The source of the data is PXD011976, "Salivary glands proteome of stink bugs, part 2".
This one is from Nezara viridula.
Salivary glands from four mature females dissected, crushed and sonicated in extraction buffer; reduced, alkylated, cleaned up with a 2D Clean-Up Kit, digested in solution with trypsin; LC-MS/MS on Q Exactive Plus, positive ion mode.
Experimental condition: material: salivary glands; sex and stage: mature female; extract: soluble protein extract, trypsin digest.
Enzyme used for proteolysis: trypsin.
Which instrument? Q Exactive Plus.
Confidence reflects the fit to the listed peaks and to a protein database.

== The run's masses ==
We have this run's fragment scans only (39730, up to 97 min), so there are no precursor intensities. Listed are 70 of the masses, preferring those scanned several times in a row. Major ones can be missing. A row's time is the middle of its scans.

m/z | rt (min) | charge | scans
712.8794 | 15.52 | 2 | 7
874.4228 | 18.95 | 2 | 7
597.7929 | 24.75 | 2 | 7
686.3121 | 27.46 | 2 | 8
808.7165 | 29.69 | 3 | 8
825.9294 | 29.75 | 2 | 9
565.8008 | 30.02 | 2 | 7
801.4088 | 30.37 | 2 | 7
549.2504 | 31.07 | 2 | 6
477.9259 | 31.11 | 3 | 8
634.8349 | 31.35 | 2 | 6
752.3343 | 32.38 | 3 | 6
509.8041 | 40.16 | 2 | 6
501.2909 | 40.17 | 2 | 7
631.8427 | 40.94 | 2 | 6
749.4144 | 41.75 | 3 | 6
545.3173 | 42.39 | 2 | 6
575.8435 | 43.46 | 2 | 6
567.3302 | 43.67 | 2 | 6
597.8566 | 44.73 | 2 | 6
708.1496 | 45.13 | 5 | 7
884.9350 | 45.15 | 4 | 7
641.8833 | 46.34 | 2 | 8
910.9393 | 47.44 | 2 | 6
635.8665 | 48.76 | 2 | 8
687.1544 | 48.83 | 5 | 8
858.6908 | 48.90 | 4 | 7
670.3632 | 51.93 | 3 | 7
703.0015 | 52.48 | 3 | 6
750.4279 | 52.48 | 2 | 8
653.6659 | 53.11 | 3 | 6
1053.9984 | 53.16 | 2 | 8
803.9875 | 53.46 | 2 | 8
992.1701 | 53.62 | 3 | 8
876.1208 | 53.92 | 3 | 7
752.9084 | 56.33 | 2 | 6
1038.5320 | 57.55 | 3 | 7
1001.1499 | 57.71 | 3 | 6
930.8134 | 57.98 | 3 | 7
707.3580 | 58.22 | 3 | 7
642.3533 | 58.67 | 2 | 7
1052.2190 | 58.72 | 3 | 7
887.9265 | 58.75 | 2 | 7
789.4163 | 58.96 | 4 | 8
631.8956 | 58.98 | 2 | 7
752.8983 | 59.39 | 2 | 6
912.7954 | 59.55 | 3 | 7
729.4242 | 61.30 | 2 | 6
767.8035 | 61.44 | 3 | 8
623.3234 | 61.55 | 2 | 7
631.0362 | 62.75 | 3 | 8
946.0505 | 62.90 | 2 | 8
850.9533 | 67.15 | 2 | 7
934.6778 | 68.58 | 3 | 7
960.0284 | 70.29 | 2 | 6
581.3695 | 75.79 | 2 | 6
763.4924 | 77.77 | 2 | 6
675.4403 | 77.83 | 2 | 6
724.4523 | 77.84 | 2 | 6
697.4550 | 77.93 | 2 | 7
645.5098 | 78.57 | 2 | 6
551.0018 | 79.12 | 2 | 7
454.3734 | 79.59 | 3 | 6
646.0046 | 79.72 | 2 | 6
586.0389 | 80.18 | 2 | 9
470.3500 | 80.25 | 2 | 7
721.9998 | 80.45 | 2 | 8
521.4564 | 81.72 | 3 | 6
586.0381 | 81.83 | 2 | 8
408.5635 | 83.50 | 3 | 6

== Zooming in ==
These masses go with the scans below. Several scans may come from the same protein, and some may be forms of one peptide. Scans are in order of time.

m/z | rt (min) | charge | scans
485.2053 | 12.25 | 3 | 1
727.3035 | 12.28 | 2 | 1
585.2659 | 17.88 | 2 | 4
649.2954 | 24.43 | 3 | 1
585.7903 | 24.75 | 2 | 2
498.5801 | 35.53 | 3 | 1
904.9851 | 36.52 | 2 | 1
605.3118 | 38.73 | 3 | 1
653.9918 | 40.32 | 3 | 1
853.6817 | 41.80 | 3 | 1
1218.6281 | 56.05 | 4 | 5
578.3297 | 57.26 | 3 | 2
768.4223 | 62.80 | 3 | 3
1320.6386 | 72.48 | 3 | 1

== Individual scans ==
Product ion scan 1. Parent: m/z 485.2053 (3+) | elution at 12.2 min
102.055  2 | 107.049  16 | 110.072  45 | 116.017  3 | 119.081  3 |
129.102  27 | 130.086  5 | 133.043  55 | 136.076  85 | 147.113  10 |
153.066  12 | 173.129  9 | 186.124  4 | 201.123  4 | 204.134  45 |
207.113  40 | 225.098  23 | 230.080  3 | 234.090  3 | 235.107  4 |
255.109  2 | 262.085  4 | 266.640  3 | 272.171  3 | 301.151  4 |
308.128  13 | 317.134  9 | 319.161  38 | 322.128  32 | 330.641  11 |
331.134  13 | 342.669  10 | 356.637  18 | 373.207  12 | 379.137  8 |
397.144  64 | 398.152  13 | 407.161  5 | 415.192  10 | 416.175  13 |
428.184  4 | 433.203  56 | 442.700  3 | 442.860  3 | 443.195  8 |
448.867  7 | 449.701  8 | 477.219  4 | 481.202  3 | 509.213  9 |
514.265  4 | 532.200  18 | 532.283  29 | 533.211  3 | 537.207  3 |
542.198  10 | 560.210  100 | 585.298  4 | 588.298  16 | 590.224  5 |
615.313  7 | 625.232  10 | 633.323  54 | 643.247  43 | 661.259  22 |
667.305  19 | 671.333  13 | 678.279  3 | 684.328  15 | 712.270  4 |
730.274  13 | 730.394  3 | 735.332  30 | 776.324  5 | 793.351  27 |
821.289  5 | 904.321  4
What it could be: {"HSGDYTC[Carbamidomethyl]TVNN[Deamidated]GK": "99%"}
Protein: Uncharacterized protein (NEZAVI_LOCUS840, A0A9P0H1Y7)
Marked peaks: 110.072 immonium H, 129.102 y1-H2O, 130.086 y1-NH3, 133.043 immonium C(cam), 136.076 immonium Y, 147.113 y1, 173.129 int(TV-CO), 186.124 y2-H2O, 201.123 int(TV), 204.134 y2, 225.098 b2, 234.090 int(TC[Carbamidomethyl]-CO), 262.085 int(TC[Carbamidomethyl]), 266.640 y5^2, 301.151 y3-H2O, 319.161 y3, 322.128 b6-H2O^2, 331.134 b6^2, 379.137 b4-H2O, 397.144 b4, 415.192 y4-H2O, 416.175 y4-NH3, 433.203 y4, 542.198 b5-H2O, 560.210 b5, 615.313 y6-H2O, 633.323 y6, 643.247 b6-H2O, 661.259 b6, 776.324 y7-NH3, 793.351 y7, 821.289 b7, 904.321 b8-H2O

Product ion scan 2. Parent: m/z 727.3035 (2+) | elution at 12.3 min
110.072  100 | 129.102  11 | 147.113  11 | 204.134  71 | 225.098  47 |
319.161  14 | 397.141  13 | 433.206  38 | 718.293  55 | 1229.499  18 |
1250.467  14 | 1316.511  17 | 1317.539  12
The same neutral mass as scan 1, in a different charge state and at about the same time. Shared peaks include that scan's b2, b4, y1, y2, y3 and y4.
What it could be: {"HSGDYTC[Carbamidomethyl]TVNN[Deamidated]GK": "99%"}
Protein: Uncharacterized protein (NEZAVI_LOCUS840, A0A9P0H1Y7)
Marked peaks: 110.072 immonium H, 129.102 y1-H2O, 147.113 y1, 204.134 y2, 225.098 b2, 319.161 y3, 397.141 b4, 433.206 y4, 718.293 prec-H2O^2, 1229.499 y11, 1250.467 b11

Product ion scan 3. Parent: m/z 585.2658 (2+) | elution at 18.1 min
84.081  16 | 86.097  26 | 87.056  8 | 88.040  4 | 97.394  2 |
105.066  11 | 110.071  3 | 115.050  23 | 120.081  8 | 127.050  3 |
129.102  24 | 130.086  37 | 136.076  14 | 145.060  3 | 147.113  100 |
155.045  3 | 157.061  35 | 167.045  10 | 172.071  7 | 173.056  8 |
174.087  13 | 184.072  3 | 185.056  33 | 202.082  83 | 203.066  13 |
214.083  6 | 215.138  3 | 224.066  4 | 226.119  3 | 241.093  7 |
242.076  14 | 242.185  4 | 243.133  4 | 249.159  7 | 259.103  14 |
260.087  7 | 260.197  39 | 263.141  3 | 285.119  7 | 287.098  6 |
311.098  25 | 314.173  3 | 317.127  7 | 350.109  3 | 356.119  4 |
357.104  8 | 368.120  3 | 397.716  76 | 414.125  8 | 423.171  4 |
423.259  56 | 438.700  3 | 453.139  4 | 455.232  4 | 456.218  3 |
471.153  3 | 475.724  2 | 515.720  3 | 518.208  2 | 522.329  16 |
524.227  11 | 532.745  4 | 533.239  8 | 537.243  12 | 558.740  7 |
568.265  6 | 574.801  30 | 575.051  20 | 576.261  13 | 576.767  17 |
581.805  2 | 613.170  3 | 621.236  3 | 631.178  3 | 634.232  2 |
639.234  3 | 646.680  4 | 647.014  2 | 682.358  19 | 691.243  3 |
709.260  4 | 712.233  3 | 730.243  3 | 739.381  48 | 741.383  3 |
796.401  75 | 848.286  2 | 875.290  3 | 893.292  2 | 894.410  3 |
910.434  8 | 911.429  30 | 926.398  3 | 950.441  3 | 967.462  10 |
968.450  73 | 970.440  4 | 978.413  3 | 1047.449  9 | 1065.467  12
What it could be: no reliable match

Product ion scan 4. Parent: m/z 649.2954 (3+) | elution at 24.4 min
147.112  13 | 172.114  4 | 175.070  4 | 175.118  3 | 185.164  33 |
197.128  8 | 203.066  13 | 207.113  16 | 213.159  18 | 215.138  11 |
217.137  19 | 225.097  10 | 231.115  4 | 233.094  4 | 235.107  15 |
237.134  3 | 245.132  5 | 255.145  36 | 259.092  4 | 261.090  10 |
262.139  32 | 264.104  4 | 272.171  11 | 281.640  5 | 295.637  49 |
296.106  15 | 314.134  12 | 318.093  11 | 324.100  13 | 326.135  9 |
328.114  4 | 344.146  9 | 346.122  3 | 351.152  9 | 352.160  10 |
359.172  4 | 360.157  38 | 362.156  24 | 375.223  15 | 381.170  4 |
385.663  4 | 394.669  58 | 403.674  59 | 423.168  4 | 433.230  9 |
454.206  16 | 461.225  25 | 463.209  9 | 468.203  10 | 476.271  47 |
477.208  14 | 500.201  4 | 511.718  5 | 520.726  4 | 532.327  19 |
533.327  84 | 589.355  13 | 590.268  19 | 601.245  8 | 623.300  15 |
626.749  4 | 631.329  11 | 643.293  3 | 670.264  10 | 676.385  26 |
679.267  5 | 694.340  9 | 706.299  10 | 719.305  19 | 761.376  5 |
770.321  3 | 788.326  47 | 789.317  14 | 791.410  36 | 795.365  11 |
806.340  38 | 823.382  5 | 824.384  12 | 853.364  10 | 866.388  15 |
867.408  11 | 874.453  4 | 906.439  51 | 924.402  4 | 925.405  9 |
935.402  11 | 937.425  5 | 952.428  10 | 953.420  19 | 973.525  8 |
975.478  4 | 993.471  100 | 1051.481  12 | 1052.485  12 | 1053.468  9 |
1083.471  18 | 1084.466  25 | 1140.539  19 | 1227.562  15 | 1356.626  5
What it could be: {"HSHVEESFSDDSITIDK": "99%"}
Protein: Uncharacterized protein (NEZAVI_LOCUS840, A0A9P0H1Y7)
Marked peaks: 147.112 y1, 175.070 int(SD-CO), 197.128 int(IT-H2O), 203.066 int(SD), 207.113 int(SF-CO), 215.138 int(IT), 225.097 b2, 231.115 b4^2, 235.107 int(SF), 237.134 int(HV), 259.092 int(EE), 262.139 y2, 295.637 b5^2, 318.093 int(SDD), 328.114 int(EES-H2O), 344.146 b3-H2O, 346.122 int(EES), 351.152 b6-H2O^2, 360.157 b6^2, 362.156 b3, 375.223 y3, 394.669 b7-H2O^2, 403.674 b7^2, 433.230 a4, 461.225 b4, 468.203 b8-H2O^2, 476.271 y4, 477.208 b8^2, 511.718 b9-H2O^2, 520.726 b9^2, 589.355 y5, 590.268 b5, 626.749 b11-H2O^2, 643.293 prec-H2O^3, 670.264 b12-H2O^2, 676.385 y6, 679.267 b12^2, 719.305 b6, 788.326 b7-H2O, 791.410 y7, 806.340 b7, 906.439 y8, 935.402 b8-H2O, 993.471 y9, 1140.539 y10, 1227.562 y11

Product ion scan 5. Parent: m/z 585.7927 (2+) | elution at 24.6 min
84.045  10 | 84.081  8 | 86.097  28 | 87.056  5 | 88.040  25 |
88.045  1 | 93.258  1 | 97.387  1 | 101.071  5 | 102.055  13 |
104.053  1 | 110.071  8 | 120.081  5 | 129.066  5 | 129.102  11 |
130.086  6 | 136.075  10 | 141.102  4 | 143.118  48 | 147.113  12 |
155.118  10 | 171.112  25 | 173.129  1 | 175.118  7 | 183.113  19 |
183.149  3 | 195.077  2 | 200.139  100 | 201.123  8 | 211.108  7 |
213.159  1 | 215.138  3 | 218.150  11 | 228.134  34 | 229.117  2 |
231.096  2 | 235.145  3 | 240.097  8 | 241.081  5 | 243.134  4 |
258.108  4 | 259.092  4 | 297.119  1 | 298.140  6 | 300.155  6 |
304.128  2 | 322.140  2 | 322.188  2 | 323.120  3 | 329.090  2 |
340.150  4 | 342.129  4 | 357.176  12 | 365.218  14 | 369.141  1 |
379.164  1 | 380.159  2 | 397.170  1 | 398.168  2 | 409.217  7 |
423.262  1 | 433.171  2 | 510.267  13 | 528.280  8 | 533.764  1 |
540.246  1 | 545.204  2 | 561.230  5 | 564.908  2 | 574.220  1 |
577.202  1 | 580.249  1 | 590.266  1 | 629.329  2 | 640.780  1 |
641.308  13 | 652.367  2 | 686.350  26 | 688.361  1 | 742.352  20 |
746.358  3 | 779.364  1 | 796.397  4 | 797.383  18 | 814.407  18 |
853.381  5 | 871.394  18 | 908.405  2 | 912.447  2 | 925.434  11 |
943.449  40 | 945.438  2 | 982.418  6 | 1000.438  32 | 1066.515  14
What it could be: {"NLEQGTYFAK": "99%"}
Protein: Uncharacterized protein (NEZAVI_LOCUS840, A0A9P0H1Y7)
Marked peaks: 84.045 immonium E-H2O, 84.081 immonium K-NH3, 86.097 immonium L/I, 87.056 a1, 101.071 immonium Q, 102.055 immonium E, 120.081 immonium F, 129.102 y1-H2O, 130.086 y1-NH3, 136.075 immonium Y, 147.113 y1, 200.139 a2, 201.123 y2-NH3, 211.108 b2-NH3, 215.138 int(LE-CO), 218.150 y2, 228.134 b2, 240.097 int(EQ-H2O), 243.134 int(LE), 258.108 int(EQ), 304.128 int(GTY-H2O), 322.140 int(GTY), 340.150 b3-NH3, 357.176 b3, 365.218 y3, 528.280 y4, 629.329 y5, 686.350 y6, 796.397 y7-H2O, 797.383 y7-NH3, 814.407 y7, 925.434 y8-H2O, 943.449 y8
Apparently also in the isolation window: AVEETMTSFR/2 at m/z 585.78, with 171.112 b2, 175.118 y1, 300.155 b3, 322.188 y2, 409.217 y3, 510.267 y4, 641.308 y5, 742.352 y6, 871.394 y7, 1000.438 y8

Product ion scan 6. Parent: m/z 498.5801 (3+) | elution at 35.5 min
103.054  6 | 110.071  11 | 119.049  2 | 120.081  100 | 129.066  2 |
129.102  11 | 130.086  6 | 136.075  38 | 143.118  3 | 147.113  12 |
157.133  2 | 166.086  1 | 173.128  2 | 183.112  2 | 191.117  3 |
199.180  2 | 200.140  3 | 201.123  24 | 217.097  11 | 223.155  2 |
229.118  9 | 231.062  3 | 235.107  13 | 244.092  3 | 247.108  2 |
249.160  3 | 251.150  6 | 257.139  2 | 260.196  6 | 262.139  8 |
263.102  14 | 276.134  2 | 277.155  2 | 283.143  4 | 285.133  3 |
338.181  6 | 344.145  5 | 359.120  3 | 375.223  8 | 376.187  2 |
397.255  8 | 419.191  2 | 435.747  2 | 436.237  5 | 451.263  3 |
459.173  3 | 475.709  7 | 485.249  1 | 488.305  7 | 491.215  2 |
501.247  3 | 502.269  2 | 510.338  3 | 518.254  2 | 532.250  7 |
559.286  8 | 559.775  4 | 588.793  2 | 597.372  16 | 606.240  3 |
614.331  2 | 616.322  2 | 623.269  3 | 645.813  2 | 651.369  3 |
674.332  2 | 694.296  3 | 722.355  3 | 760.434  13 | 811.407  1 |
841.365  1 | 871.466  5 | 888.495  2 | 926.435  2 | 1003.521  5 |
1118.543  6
What it could be: {"FDLDDQYSLHIK": "99%"}
Protein: Uncharacterized protein (NEZAVI_LOCUS840, A0A9P0H1Y7)
Marked peaks: 110.071 immonium H, 120.081 immonium F, 129.102 y1-H2O, 130.086 y1-NH3, 136.075 immonium Y, 147.113 y1, 173.128 int(SL-CO), 183.112 int(SL-H2O), 201.123 int(SL), 223.155 int(LH-CO), 229.118 int(DL), 231.062 int(DD), 235.107 a2, 244.092 int(DQ), 251.150 int(LH), 260.196 y2, 263.102 b2, 338.181 int(SLH), 344.145 int(DLD), 359.120 int(DDQ), 376.187 b3, 397.255 y3, 435.747 y7-H2O^2, 436.237 y7-NH3^2, 451.263 int(SLHI), 459.173 int(DLDD), 491.215 b4, 501.247 int(YSLH), 502.269 y8^2, 510.338 y4, 559.775 y9^2, 597.372 y5, 606.240 b5, 616.322 y10^2, 760.434 y6, 871.466 y7-NH3, 888.495 y7, 1003.521 y8, 1118.543 y9

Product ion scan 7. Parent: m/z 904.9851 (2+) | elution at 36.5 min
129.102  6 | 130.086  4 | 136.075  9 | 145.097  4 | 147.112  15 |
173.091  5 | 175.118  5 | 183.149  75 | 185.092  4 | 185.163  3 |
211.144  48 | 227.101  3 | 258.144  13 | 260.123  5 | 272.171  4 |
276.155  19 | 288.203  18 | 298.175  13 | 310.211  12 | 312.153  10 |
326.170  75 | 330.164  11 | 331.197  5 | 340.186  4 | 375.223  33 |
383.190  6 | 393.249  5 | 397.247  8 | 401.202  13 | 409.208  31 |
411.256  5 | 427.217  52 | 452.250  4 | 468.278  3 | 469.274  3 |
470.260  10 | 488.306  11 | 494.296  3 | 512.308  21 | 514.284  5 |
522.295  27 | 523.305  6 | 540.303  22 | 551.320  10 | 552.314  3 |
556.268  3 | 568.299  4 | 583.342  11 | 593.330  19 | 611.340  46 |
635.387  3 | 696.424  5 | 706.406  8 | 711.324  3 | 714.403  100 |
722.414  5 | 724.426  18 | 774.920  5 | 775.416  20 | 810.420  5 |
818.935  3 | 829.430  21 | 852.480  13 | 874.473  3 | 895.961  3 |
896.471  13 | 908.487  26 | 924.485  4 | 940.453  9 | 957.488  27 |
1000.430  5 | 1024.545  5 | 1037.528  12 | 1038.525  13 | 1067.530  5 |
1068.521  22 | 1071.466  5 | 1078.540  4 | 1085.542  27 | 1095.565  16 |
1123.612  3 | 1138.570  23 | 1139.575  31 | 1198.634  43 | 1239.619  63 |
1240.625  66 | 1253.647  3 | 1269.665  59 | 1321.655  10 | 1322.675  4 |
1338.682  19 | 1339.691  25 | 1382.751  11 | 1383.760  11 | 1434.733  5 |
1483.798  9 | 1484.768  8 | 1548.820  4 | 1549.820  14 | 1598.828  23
What it could be: {"TASPLVTTEGESIYIAR with an M+1 precursor": "90%"}
Protein: Uncharacterized protein (NEZAVI_LOCUS840, A0A9P0H1Y7)
Marked peaks: 136.075 immonium Y, 145.097 a2, 173.091 b2, 175.118 y1, 260.123 b3, 452.250 b5-H2O, 470.260 b5, 522.295 y4, 551.320 b6-H2O, 635.387 y5, 722.414 y6, 774.920 y14^2, 775.416 y14^2 isotope, 895.961 prec-NH3^2, 908.487 y8, 957.488 b10, 1037.528 y9, 1038.525 y9 isotope, 1068.521 b11-H2O, 1138.570 y10, 1139.575 y10 isotope, 1239.619 y11, 1240.625 y11 isotope, 1321.655 y12-NH3, 1338.682 y12, 1339.691 y12 isotope, 1434.733 y13-NH3, 1548.820 y14, 1549.820 y14 isotope

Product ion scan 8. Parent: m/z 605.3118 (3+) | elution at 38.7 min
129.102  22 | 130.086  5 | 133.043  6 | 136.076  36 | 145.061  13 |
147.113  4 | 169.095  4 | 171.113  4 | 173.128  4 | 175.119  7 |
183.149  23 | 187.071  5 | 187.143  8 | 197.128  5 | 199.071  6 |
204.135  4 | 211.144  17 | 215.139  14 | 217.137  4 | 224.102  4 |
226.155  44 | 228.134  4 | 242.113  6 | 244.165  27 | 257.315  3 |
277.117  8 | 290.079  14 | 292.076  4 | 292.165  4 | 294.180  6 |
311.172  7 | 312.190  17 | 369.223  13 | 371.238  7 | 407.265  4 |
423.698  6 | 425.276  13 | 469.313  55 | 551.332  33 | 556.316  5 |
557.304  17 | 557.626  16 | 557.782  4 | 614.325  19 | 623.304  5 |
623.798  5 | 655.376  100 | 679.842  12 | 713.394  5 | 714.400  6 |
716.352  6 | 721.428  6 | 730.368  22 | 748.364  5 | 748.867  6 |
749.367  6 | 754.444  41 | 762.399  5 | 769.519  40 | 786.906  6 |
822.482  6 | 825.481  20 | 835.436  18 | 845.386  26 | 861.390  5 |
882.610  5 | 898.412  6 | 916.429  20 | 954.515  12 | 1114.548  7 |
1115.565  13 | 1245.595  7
What it could be: {"GSPLTLMC[Carbamidomethyl]EAVGEPKPK": "99%"}
Protein: Uncharacterized protein (NEZAVI_LOCUS840, A0A9P0H1Y7)
Marked peaks: 129.102 y1-H2O, 130.086 y1-NH3, 133.043 immonium C(cam), 145.061 b2, 147.113 y1, 224.102 b3-H2O, 226.155 y2-H2O, 228.134 int(AVG), 242.113 b3, 244.165 y2, 294.180 int(PLT-H2O), 312.190 int(PLT), 425.276 int(PLTL), 469.313 y4, 556.316 int(PLTLM), 557.782 y10^2, 623.304 y11^2, 655.376 y6, 679.842 y12^2, 730.368 y13^2, 754.444 y7, 786.906 y14^2, 825.481 y8, 835.436 y15^2, 954.515 y9, 1114.548 y10, 1245.595 y11

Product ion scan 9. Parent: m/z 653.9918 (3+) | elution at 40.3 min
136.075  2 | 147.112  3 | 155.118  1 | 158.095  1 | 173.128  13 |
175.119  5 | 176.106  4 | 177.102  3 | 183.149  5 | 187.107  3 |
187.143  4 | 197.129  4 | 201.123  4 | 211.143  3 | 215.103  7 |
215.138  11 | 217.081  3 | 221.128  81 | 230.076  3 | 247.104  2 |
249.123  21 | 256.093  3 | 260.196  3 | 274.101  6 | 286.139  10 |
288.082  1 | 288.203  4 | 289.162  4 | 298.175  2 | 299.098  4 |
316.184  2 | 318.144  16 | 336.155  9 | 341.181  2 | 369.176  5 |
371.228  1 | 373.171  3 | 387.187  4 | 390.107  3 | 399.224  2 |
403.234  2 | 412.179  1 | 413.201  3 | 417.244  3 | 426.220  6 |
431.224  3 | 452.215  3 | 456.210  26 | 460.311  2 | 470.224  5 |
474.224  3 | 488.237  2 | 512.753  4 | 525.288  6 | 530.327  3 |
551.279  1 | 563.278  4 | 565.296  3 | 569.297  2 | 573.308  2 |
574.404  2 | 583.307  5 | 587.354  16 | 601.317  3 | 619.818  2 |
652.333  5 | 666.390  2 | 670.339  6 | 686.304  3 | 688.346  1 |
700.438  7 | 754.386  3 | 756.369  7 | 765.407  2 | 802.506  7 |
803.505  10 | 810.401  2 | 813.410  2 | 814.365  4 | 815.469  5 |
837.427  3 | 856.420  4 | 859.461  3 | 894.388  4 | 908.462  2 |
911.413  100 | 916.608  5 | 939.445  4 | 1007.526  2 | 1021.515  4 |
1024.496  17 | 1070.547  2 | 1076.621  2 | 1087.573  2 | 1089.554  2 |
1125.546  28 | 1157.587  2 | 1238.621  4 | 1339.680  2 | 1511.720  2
What it could be: {"TFSIGDTITLPC[Carbamidomethyl]EVHNR": "99%"}
Protein: Uncharacterized protein (NEZAVI_LOCUS840, A0A9P0H1Y7)
Marked peaks: 158.095 y1-NH3, 173.128 int(SI-CO), 175.119 y1, 183.149 int(LP-CO), 187.143 int(TI-CO), 197.129 int(TI-H2O), 201.123 int(SI), 211.143 int(LP), 215.138 int(TI), 217.081 int(DT), 221.128 a2, 249.123 b2, 256.093 int(GDT-H2O), 274.101 int(GDT), 286.139 int(IGD), 289.162 y2, 298.175 int(TIT-H2O), 316.184 int(TIT), 318.144 b3-H2O, 336.155 b3, 373.171 int(SIGD), 387.187 int(IGDT), 426.220 y3, 431.224 b4-H2O, 456.210 y7^2, 512.753 y8^2, 525.288 y4, 563.278 y9^2, 619.818 y10^2, 670.339 y11^2, 756.369 y13^2, 814.365 y6, 856.420 y15^2, 894.388 y7-NH3, 911.413 y7, 1024.496 y8, 1125.546 y9, 1238.621 y10, 1339.680 y11, 1511.720 y13

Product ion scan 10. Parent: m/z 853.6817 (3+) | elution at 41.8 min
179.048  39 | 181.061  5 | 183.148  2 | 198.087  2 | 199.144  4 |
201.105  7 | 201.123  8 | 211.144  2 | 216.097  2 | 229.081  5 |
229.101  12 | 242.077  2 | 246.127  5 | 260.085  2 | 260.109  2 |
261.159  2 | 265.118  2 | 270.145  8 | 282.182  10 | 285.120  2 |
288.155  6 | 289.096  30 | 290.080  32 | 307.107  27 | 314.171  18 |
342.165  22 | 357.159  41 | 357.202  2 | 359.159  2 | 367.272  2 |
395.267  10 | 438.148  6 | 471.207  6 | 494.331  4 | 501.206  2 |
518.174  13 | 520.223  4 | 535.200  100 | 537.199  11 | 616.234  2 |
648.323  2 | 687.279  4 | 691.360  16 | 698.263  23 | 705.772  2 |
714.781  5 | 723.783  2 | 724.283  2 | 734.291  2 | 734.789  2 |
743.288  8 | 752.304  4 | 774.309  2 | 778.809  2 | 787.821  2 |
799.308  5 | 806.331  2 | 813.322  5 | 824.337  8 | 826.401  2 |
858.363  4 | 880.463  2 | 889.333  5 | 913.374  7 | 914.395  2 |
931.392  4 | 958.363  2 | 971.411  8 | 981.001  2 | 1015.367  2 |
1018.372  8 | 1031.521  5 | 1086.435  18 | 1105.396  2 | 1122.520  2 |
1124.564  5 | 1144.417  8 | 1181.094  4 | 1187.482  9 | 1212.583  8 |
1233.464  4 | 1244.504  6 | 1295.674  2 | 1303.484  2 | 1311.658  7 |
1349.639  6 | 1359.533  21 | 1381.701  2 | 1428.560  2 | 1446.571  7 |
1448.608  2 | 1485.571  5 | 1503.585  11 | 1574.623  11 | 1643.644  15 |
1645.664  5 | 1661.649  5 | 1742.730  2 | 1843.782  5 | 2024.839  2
What it could be: unassigned

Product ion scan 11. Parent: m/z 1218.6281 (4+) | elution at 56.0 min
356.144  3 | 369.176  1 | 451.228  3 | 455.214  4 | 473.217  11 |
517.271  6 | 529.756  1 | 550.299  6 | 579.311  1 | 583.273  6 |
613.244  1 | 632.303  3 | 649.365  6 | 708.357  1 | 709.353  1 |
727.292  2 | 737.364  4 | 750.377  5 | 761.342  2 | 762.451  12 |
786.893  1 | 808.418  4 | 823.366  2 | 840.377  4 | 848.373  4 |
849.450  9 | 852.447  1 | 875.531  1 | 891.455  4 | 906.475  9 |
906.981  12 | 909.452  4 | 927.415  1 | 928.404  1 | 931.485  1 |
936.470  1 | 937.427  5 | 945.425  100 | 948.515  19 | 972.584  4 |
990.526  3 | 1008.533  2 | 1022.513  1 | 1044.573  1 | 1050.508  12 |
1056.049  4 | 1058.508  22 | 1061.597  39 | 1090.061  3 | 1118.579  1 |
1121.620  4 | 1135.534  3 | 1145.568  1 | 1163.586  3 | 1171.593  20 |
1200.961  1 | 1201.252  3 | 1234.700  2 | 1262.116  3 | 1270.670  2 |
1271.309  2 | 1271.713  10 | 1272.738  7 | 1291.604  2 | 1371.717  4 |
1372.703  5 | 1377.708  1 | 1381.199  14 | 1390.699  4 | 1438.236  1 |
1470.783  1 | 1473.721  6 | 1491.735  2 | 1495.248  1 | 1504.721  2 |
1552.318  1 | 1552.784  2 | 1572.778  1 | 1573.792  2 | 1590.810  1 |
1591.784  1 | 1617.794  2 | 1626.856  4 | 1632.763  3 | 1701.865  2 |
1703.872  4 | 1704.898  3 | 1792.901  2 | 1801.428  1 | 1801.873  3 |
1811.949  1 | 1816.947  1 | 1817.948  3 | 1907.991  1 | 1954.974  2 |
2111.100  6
What it could be: not identified

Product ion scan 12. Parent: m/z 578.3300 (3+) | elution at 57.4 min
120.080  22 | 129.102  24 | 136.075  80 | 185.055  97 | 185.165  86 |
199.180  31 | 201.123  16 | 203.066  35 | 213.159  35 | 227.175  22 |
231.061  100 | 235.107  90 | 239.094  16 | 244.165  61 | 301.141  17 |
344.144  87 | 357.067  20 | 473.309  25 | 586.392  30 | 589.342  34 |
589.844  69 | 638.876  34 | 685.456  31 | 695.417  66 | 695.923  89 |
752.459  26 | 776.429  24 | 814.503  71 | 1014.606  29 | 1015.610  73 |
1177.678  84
What it could be: {"DDILVYTVEVLTKPK": "99%"}
Protein: Uncharacterized protein (NEZAVI_LOCUS840, A0A9P0H1Y7)
Marked peaks: 129.102 y1-H2O, 136.075 immonium Y, 185.165 int(LV-CO), 199.180 int(IL-CO), 201.123 int(TV), 203.066 a2, 213.159 int(LV), 227.175 int(IL), 231.061 b2, 244.165 y2, 344.144 b3, 473.309 y4, 586.392 y5, 589.342 y10^2, 638.876 y11^2, 685.456 y6, 695.417 y12^2, 695.923 y12^2 isotope, 814.503 y7, 1014.606 y9, 1177.678 y10

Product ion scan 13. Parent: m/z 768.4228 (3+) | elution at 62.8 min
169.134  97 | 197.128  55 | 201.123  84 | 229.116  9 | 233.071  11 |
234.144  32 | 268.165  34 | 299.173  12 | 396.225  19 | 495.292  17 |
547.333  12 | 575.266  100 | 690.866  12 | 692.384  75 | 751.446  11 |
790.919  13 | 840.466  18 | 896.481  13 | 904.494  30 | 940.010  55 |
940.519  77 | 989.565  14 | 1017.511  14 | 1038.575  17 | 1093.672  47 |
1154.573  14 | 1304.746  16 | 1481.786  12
What it could be: {"DIPVAQVVTLLHSELLPEDSK": "99%"}
Protein: Elongator complex protein 5 (NEZAVI_LOCUS14186, A0A9P0HRP9)
Marked peaks: 169.134 int(PV-CO), 197.128 int(PV), 201.123 a2, 229.116 b2, 234.144 y2, 268.165 int(PVA), 299.173 int(VAQ), 396.225 int(PVAQ), 495.292 int(PVAQV), 575.266 y5, 690.866 y12^2, 692.384 y19^3, 790.919 y14^2, 840.466 y15^2, 904.494 y16^2, 940.010 y17^2, 940.519 y17^2 isotope, 989.565 y18^2, 1017.511 y9, 1154.573 y10, 1481.786 y13

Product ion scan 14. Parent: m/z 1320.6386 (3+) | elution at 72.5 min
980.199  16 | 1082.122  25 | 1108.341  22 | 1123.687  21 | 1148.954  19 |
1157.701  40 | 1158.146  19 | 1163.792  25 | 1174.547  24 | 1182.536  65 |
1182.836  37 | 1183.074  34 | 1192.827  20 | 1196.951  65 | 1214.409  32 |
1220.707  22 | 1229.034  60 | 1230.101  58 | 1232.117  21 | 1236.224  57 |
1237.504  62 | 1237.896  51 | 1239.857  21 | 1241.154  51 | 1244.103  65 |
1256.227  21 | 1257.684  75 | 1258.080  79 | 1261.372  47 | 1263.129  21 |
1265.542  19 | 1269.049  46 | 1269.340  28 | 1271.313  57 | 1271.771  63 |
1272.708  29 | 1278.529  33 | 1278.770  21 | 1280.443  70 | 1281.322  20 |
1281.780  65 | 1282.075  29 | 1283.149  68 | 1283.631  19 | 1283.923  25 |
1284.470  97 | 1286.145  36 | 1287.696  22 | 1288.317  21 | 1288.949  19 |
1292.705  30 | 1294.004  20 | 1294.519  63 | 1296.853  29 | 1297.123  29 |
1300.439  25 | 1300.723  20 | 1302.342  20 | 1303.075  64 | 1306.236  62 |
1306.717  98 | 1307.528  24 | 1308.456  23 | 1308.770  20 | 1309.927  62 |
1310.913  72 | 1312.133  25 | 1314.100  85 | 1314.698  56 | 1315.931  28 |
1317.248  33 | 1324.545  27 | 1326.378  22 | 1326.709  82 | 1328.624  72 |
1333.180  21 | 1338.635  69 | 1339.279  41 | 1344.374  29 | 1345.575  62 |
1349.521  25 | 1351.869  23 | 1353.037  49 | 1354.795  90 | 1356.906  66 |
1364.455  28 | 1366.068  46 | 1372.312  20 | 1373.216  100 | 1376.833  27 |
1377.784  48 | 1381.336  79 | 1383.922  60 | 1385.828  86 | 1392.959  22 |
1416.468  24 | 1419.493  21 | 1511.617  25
What it could be: unassigned

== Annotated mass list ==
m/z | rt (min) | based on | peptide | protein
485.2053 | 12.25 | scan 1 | HSGDYTC[Carbamidomethyl]TVNN[Deamidated]GK | Uncharacterized protein (A0A9P0H1Y7)
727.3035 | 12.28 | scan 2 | HSGDYTC[Carbamidomethyl]TVNN[Deamidated]GK | Uncharacterized protein (A0A9P0H1Y7)
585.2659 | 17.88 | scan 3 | unknown | -
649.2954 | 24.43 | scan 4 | HSHVEESFSDDSITIDK | Uncharacterized protein (A0A9P0H1Y7)
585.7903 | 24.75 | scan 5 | NLEQGTYFAK | Uncharacterized protein (A0A9P0H1Y7)
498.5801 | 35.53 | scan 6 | FDLDDQYSLHIK | Uncharacterized protein (A0A9P0H1Y7)
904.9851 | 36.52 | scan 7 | TASPLVTTEGESIYIAR with an M+1 precursor | Uncharacterized protein (A0A9P0H1Y7)
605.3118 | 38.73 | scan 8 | GSPLTLMC[Carbamidomethyl]EAVGEPKPK | Uncharacterized protein (A0A9P0H1Y7)
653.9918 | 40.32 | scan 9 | TFSIGDTITLPC[Carbamidomethyl]EVHNR | Uncharacterized protein (A0A9P0H1Y7)
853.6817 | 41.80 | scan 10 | unknown | -
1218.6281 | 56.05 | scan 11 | unknown | -
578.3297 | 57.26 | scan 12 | DDILVYTVEVLTKPK | Uncharacterized protein (A0A9P0H1Y7)
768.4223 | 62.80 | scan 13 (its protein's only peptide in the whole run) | DIPVAQVVTLLHSELLPEDSK | Elongator complex protein 5 (A0A9P0HRP9) (rests on one peptide)
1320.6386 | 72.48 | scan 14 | unknown | -

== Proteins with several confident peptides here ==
- Scans 1, 2, 4, 5, 6, 7, 8, 9 and 12: 8 peptides of Uncharacterized protein (NEZAVI_LOCUS840, A0A9P0H1Y7). These scans cover residues 170-186, 217-228, 246-260, 276-292, 301-317, 322-334, 499-515 and 520-529 of its 556 residues.